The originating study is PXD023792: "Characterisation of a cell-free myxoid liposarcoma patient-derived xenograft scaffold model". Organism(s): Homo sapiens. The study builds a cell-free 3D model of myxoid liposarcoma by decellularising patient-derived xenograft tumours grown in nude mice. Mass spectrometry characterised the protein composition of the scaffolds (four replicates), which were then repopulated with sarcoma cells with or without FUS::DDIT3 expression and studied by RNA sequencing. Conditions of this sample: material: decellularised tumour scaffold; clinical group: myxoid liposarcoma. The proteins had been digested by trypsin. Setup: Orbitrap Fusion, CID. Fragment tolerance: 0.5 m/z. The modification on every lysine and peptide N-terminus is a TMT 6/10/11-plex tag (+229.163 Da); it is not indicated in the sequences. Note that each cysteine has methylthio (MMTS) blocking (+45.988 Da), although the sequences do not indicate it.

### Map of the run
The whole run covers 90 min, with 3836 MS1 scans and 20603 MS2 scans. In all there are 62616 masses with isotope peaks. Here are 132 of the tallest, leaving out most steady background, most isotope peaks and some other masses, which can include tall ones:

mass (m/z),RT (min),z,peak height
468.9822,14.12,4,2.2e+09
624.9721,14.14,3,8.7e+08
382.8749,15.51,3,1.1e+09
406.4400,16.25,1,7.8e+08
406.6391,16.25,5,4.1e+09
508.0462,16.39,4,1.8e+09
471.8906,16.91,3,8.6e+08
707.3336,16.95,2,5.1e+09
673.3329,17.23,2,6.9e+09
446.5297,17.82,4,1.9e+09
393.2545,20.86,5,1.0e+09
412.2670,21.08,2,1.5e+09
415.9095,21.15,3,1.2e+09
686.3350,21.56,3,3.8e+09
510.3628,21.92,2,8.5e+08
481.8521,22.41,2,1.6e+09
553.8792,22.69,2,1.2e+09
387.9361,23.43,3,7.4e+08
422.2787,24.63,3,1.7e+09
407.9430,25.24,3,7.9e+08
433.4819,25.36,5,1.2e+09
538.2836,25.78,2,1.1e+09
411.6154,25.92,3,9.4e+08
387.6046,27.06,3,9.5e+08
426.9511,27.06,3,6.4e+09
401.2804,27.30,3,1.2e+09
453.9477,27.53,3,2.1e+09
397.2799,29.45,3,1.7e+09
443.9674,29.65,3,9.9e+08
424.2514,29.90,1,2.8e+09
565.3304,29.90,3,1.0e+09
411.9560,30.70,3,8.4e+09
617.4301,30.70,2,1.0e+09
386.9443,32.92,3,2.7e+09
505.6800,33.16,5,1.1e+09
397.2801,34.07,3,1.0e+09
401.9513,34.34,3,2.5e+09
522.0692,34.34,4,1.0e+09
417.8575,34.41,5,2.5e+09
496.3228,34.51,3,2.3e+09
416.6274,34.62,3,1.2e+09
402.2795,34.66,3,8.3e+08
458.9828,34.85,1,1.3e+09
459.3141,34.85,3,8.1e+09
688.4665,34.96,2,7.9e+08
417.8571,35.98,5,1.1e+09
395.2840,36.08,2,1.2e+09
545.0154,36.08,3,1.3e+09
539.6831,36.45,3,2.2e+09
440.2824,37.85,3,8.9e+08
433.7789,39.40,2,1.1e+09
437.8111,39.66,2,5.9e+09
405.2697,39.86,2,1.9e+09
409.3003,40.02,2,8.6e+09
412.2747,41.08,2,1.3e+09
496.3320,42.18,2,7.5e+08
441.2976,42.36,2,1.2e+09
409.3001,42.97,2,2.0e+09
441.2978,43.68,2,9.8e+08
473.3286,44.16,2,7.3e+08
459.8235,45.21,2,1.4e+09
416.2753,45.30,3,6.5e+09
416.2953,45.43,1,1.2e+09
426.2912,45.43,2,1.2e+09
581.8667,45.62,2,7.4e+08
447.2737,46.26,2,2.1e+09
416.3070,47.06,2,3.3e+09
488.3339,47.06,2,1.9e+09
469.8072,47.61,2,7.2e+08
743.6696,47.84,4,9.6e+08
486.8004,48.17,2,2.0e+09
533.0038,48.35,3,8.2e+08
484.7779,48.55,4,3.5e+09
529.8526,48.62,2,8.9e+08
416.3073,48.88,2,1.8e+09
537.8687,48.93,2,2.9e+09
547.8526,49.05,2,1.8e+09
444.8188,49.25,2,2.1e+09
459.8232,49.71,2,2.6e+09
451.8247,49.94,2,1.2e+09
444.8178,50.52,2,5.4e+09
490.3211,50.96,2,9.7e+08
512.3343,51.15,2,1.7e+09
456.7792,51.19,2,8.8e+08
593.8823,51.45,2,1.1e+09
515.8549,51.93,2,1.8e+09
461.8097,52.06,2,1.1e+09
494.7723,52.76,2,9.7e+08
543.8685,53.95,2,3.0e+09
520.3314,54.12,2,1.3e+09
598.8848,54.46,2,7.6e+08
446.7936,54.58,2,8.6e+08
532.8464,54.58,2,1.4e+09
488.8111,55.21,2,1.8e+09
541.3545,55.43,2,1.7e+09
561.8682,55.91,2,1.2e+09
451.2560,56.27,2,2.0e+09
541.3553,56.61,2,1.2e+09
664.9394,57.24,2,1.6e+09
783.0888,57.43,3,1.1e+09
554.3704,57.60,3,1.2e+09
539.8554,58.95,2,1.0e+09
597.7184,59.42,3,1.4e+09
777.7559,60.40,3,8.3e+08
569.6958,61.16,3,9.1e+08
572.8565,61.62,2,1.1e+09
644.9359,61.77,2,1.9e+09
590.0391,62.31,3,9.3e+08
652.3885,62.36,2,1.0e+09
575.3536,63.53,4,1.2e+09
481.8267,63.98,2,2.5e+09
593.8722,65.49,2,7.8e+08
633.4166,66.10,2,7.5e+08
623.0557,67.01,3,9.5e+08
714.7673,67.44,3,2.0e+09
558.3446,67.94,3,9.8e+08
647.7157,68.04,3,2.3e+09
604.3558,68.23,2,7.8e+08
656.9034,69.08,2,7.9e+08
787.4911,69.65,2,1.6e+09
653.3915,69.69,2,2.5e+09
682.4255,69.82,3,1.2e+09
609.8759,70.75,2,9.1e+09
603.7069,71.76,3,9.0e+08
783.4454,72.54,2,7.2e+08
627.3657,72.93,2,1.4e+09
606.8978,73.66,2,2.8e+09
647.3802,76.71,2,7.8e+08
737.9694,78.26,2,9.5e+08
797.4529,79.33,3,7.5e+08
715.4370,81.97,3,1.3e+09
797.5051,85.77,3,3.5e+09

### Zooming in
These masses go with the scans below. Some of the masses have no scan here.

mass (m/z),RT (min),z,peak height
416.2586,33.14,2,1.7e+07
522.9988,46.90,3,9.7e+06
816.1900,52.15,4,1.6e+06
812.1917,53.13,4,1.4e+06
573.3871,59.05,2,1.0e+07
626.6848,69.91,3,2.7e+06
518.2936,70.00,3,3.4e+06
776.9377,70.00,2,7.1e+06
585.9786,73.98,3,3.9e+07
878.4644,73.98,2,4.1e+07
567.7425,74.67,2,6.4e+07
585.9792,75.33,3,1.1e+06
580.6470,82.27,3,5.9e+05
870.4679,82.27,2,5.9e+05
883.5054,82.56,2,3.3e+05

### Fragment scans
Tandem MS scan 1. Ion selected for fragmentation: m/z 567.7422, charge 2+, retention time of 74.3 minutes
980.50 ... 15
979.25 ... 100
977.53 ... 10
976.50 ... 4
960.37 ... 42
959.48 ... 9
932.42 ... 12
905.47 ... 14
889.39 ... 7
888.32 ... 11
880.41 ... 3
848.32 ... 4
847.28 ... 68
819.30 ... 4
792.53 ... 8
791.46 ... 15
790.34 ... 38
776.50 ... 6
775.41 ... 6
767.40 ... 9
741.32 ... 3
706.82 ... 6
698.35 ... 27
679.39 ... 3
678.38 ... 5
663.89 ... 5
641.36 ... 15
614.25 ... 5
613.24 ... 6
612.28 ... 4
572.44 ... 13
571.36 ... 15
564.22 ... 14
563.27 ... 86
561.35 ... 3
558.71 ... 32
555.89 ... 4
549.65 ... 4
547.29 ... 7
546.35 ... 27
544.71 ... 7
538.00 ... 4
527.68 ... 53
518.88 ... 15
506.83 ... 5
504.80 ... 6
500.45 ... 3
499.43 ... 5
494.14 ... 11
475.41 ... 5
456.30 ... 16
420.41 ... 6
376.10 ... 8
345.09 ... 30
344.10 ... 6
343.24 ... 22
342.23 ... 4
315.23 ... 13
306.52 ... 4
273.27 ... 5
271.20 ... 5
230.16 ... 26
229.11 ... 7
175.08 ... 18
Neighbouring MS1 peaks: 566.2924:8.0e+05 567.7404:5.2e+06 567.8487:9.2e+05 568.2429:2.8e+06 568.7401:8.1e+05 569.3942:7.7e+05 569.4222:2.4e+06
Fragment annotation:
175.08 y1 +R
790.34 y6
345.09 b1 +D
698.35 b4 +CFG
847.28 b5 +C
960.37 b6 +L
271.20 y2-NH3
613.24 a3
819.30 a5
932.42 a6
494.14 b2 or y4
641.36 b3 or y5
558.71 precursor-H2O++
791.46 y6 13C
848.32 b5 13C
Best match: DCFGCLR
Probability correct: 0.98

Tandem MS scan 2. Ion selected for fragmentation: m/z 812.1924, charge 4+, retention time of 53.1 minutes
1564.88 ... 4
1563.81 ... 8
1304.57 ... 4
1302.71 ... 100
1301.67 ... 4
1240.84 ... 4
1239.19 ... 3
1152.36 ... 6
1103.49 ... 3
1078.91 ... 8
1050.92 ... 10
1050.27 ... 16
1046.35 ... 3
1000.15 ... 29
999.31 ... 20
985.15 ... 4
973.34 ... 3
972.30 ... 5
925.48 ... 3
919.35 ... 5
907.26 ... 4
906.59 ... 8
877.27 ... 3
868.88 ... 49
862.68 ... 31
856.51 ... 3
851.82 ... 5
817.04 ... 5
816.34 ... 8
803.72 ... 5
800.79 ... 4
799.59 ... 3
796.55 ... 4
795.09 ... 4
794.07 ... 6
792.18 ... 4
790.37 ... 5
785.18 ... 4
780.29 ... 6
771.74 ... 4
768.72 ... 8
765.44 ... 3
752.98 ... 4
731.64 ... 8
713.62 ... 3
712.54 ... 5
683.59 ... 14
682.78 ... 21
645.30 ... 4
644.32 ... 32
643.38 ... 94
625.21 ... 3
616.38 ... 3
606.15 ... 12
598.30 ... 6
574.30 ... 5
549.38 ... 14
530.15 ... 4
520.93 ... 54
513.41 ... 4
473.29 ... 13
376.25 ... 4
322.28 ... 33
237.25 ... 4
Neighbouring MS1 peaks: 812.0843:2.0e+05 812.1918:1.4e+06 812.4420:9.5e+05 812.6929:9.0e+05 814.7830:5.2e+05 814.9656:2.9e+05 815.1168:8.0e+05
Fragment annotation:
376.25 y1 +K
473.29 y2 +P
237.25 y2++
530.15 y3 +G
643.38 y4 +P[Oxidation]
322.28 y4++
574.30 y9++
1103.49 y21++
513.41 b3 +GLL
520.93 b6++ +GP[Oxidation]K
549.38 b7++ +G
606.15 b8++ +P[Oxidation]
682.78 b10++ +PG
731.64 b11++ +P
816.34 b13++ +P[Oxidation]G
999.31 b17++
1050.27 b18++ +T
1152.36 b20++ +GM[Oxidation]
925.48 y7-H2O
644.32 y4 13C
Best match: GLLGP[Oxidation]KGP[Oxidation]PGPP[Oxidation]GPP[Oxidation]GVTGM[Oxidation]DGQP[Oxidation]GPK
Probability correct: 0.45
Other candidates: GLLGP[Oxidation]KGPP[Oxidation]GPPGP[Oxidation]P[Oxidation]GVTGM[Oxidation]DGQP[Oxidation]GPK - 0.20; another sequence or form - 0.35

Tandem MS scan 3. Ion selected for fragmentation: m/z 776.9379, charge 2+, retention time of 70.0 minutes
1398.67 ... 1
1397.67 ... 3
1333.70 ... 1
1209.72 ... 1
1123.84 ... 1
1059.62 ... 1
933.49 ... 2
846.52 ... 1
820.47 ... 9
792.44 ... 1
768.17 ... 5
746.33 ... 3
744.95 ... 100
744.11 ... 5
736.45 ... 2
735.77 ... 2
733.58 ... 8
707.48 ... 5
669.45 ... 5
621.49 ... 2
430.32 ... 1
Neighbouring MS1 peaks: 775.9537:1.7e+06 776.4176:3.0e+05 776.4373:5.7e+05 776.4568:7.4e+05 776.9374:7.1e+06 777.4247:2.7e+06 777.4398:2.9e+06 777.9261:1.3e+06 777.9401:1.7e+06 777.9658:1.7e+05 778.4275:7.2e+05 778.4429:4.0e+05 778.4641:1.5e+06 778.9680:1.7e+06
Fragment annotation:
733.58 y4
430.32 b2 +TV
707.48 b4 +CQ
820.47 b5 +I
768.17 precursor-H2O++
Best match: TVCQIPLM[Oxidation]K
Probability correct: 0.90

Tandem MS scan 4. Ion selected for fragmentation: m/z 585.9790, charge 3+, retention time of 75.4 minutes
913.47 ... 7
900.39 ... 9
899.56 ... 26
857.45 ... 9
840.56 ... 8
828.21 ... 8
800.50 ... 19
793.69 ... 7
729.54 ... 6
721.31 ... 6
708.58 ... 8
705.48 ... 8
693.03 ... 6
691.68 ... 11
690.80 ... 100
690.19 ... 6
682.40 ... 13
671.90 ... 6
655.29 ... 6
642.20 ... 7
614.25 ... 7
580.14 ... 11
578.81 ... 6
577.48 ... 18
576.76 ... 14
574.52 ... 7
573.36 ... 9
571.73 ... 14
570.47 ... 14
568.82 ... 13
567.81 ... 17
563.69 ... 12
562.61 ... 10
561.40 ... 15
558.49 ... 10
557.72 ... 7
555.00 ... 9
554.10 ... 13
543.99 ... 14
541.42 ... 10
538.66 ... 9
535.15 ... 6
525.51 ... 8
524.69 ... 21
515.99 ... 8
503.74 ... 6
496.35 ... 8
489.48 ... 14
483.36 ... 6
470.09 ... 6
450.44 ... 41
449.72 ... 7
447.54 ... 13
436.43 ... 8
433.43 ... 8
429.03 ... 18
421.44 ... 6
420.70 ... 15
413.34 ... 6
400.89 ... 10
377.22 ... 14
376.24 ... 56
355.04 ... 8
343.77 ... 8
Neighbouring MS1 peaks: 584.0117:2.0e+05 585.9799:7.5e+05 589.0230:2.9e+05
Fragment annotation:
376.24 y1 +K
561.40 y3 +NA
857.45 y5 +CM[Oxidation]
573.36 b3 +TEL
800.50 b5 +LN
400.89 b5++
899.56 b6 +V
450.44 b6++
655.29 b9++ +CM[Oxidation]N
690.80 b10++ +A
515.99 b7-H2O++
580.14 precursor-H2O+++
377.22 y1 13C
900.39 b6 13C
Best match: TELLNVCM[Oxidation]NAK
Probability correct: 0.99

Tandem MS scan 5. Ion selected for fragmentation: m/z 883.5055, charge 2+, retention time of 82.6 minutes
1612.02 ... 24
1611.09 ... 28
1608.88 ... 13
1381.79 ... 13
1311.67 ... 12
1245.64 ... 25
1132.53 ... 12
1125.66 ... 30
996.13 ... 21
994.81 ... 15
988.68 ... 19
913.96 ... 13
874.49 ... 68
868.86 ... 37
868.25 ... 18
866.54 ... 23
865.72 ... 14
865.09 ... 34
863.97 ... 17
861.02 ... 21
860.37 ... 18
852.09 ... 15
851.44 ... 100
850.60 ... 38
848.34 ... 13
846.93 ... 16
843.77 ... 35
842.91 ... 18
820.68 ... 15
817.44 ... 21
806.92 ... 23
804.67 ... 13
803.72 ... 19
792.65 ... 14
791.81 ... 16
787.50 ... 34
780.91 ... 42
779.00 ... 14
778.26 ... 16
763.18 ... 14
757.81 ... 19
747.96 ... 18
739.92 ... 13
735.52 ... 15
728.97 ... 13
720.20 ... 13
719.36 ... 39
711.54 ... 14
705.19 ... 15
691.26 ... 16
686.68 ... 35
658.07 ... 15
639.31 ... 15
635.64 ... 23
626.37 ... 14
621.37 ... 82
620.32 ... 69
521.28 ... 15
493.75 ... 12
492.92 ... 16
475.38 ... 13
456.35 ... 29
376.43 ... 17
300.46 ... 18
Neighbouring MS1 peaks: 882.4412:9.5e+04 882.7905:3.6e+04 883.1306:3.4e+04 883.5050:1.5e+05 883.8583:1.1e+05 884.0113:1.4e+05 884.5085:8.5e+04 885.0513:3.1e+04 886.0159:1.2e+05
Fragment annotation:
456.35 y4
1132.53 y10
1245.64 y11 +L
705.19 y12++ +Y
521.28 b3 +AGY
735.52 b5 +LT
848.34 b6 +L
1381.79 b11
874.49 precursor-H2O++
Best match: AGYLTLYGIEALPR
Probability correct: 0.90

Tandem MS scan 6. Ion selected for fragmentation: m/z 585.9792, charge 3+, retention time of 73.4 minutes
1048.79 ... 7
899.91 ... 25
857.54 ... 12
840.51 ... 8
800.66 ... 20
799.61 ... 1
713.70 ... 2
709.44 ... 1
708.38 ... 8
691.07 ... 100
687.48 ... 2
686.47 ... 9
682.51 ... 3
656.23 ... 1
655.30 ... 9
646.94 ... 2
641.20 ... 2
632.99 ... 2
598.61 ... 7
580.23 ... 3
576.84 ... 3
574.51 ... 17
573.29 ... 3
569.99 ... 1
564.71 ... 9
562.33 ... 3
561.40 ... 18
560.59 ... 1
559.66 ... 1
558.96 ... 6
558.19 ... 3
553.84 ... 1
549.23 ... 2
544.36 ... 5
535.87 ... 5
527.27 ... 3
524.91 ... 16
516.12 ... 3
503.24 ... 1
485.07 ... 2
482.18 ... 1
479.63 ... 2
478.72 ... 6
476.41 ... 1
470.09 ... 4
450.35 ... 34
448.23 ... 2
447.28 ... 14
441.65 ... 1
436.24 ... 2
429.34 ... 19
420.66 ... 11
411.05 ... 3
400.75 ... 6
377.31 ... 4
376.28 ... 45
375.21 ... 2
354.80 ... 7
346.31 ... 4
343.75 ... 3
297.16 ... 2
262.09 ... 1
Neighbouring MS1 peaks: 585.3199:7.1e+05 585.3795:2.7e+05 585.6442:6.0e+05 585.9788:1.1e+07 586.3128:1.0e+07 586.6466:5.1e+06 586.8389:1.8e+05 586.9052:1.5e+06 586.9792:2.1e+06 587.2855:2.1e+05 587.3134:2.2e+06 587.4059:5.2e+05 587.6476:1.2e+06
The same precursor as scan 4, but 2 min earlier. Shared peaks include scan 4's b5, b5++, b6++, b9++, b10++, y1, y3 and y5.
Fragment annotation:
376.28 y1 +K
447.28 y2 +A
561.40 y3 +N
708.38 y4 +M[Oxidation]
354.80 y4++
857.54 y5 +C
478.72 y6++ +V
535.87 y7++ +N
573.29 b3 +TEL
686.47 b4 +L
800.66 b5 +N
400.75 b5++
450.35 b6++ +V
524.91 b7++ +C
598.61 b8++ +M[Oxidation]
655.30 b9++ +N
691.07 b10++ +A
544.36 y3-NH3
429.34 y5++ or y2-H2O
580.23 precursor-H2O+++
377.31 y1 13C
448.23 y2 13C
562.33 y3 13C
687.48 b4 13C
709.44 y4 13C
Best match: TELLNVCM[Oxidation]NAK
Probability correct: 0.99

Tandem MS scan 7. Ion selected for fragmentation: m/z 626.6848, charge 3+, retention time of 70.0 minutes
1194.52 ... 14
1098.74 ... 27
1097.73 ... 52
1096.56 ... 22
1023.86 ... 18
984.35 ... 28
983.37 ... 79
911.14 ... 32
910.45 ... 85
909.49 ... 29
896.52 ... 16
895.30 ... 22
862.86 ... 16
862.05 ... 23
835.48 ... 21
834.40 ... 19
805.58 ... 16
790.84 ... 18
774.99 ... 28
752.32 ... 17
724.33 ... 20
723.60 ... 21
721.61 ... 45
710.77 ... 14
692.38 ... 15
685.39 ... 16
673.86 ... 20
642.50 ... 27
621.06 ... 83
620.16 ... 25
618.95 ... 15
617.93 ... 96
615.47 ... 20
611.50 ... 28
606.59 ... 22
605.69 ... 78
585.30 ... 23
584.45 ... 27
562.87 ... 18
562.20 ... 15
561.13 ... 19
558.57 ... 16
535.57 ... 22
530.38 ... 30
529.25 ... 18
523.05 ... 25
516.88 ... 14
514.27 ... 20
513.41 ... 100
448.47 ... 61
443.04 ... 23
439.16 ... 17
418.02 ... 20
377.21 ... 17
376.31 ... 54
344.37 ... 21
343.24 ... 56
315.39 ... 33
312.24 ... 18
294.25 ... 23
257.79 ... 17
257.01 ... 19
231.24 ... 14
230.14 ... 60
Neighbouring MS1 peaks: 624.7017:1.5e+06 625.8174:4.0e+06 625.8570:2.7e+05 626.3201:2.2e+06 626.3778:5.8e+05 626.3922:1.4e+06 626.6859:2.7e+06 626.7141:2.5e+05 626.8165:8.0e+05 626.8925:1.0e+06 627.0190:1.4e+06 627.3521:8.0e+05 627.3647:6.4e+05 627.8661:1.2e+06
Fragment annotation:
376.31 y1 +K
513.41 y2 +H
584.45 y3 +A
685.39 y4 +T
448.47 y6++ +PL
523.05 y7++ +C
710.77 y10++ +VYL
721.61 b5
418.02 b6++ +L
530.38 a4
343.24 y4++ or y7-H2O+++
621.06 precursor-H2O+++
377.21 y1 13C
514.27 y2 13C
Best match: TGAVYLCPLTAHK
Probability correct: 0.99

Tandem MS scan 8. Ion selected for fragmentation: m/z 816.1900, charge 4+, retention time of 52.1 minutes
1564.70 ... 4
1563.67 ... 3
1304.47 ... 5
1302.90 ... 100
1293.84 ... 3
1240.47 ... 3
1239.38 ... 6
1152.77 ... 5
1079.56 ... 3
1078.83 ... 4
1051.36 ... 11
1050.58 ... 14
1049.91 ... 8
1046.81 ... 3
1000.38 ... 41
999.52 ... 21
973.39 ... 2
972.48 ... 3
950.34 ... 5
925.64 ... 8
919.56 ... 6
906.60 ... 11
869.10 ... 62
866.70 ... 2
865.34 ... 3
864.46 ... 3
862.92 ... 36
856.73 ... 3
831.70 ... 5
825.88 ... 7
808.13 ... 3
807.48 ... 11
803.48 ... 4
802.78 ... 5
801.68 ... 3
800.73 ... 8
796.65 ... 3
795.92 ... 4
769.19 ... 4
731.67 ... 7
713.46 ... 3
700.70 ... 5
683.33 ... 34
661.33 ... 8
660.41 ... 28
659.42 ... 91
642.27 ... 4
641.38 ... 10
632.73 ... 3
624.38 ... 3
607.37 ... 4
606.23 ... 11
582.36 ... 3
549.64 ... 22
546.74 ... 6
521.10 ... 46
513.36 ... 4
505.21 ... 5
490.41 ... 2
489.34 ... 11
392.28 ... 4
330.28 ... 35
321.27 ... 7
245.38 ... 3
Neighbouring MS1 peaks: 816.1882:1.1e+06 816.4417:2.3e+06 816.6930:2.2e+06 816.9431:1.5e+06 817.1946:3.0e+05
Fragment annotation:
489.34 y2 +P[Oxidation]K
245.38 y2++
659.42 y4 +P[Oxidation]G
330.28 y4++
582.36 y9++
513.36 b3 +GLL
521.10 b6++ +GP[Oxidation]K
549.64 b7++ +G
731.67 b11++
950.34 b16++
999.52 b17++ +V
1050.58 b18++ +T
1078.83 b19++ +G
641.38 y4-H2O
683.33 b5 or b10++
490.41 y2 13C
642.27 y4-H2O 13C
660.41 y4 13C
Best match: GLLGP[Oxidation]KGPP[Oxidation]GPP[Oxidation]GPP[Oxidation]GVTGM[Oxidation]DGQP[Oxidation]GP[Oxidation]K
Probability correct: 0.35
Other candidates: GLLGP[Oxidation]KGP[Oxidation]P[Oxidation]GPP[Oxidation]GPPGVTGM[Oxidation]DGQP[Oxidation]GP[Oxidation]K - 0.10; another sequence or form - 0.55

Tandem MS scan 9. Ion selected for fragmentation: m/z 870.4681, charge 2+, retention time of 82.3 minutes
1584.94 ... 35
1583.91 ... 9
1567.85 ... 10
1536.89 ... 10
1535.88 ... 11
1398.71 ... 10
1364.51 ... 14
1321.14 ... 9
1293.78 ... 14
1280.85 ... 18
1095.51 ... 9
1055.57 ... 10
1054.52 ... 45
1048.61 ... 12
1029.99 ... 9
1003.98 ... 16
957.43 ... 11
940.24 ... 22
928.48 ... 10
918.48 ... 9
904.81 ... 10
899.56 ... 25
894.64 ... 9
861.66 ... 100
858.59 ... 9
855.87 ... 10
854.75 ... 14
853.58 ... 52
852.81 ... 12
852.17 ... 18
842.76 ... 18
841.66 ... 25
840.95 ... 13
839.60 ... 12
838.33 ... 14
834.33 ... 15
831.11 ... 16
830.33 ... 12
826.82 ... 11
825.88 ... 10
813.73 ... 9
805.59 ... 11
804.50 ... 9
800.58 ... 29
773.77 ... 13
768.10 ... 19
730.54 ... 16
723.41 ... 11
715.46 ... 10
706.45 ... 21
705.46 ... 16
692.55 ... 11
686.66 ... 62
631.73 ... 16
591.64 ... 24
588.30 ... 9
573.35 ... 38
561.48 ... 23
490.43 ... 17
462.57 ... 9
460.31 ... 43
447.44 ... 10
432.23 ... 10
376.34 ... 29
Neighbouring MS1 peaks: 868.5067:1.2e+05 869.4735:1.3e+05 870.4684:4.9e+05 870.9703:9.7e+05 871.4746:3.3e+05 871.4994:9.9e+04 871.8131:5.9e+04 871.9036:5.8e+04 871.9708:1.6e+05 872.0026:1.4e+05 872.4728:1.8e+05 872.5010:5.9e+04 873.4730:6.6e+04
Relative to scan 4, the neutral mass is about 15.99 Da lighter. The peaks in common include scan 4's b3, b5, b6, y1 and y3. Moved by the same mass: that scan's y5 to 841.66.
Fragment annotation:
376.34 y1 +K
447.44 y2 +A
561.48 y3 +N
692.55 y4 +M
841.66 y5 +C
1054.52 y7 +NV
1280.85 y9 +LL
705.46 y10++ +E
460.31 b2 +TE
573.35 b3 +L
686.66 b4 +L
800.58 b5 +N
899.56 b6 +V
1048.61 b7 +C
1293.78 b9 +MN
1364.51 b10 +A
432.23 a2
861.66 precursor-H2O++
1055.57 y7 13C
Best match: TELLNVCMNAK
Probability correct: 0.99

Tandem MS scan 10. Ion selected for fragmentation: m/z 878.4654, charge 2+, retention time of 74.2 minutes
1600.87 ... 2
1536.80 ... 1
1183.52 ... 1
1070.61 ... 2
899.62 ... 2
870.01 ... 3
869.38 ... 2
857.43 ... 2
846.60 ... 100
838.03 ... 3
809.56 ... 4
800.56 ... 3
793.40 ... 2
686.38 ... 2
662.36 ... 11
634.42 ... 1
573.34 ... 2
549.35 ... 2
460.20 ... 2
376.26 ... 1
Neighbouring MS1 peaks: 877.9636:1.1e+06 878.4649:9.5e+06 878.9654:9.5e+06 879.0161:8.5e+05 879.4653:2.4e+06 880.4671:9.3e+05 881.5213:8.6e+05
Same neutral mass as scan 6, at another charge. Recurring here: scan 6's b3, b4, b5 and y1.
Fragment annotation:
376.26 y1 +K
460.20 b2 +TE
573.34 b3 +L
686.38 b4 +L
800.56 b5 +N
899.62 b6 +V
869.38 precursor-H2O++
Best match: TELLNVCM[Oxidation]NAK
Probability correct: 0.90

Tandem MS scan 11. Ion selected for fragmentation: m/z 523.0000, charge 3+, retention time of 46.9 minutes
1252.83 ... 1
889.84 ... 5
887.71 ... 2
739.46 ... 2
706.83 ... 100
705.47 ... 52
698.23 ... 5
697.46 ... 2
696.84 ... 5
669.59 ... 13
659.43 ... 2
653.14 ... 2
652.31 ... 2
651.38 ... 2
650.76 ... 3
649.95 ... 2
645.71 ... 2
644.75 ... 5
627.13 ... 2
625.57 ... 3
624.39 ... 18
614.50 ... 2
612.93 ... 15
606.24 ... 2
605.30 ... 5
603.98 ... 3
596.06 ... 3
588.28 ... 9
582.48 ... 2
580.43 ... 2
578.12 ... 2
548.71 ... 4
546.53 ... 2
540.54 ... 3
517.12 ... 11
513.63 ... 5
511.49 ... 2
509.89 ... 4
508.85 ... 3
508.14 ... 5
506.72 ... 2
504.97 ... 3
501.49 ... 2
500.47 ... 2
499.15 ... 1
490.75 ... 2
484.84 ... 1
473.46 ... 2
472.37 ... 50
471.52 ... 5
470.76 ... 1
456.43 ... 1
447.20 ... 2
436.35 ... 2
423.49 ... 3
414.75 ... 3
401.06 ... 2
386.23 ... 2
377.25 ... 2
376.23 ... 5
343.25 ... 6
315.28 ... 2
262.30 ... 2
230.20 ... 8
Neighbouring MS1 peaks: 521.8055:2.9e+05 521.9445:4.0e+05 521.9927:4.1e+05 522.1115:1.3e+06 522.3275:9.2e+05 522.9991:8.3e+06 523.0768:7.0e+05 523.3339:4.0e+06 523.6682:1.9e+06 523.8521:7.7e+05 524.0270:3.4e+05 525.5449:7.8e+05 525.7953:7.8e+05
Fragment annotation:
376.23 y1 +K
624.39 y3 +TF
739.46 y4 +D
548.71 y5++ +K
612.93 y6++ +Q
343.25 b1 +I
414.75 b3++ +QK
472.37 b4++ +D
603.98 y6-H2O++
588.28 b6-NH3++
315.28 a1
517.12 precursor-H2O+++
377.25 y1 13C
625.57 y3 13C
Best match: IQKDTFK
Probability correct: 0.99

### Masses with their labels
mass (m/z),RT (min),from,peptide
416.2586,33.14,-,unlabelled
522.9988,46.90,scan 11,IQKDTFK
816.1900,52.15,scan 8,GLLGP[Oxidation]KGPP[Oxidation]GPP[Oxidation]GPP[Oxidation]GVTGM[Oxidation]DGQP[Oxidation]GP[Oxidation]K (only a guess)
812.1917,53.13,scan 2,GLLGP[Oxidation]KGP[Oxidation]PGPP[Oxidation]GPP[Oxidation]GVTGM[Oxidation]DGQP[Oxidation]GPK (only a guess)
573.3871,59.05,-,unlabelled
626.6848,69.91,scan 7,TGAVYLCPLTAHK
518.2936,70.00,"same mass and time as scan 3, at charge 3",TVCQIPLM[Oxidation]K
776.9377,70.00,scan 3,TVCQIPLM[Oxidation]K
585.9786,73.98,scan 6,TELLNVCM[Oxidation]NAK
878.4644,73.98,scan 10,TELLNVCM[Oxidation]NAK
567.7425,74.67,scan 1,DCFGCLR
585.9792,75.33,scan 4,TELLNVCM[Oxidation]NAK
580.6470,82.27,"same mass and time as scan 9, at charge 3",TELLNVCMNAK
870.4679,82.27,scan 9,TELLNVCMNAK
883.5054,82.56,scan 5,AGYLTLYGIEALPR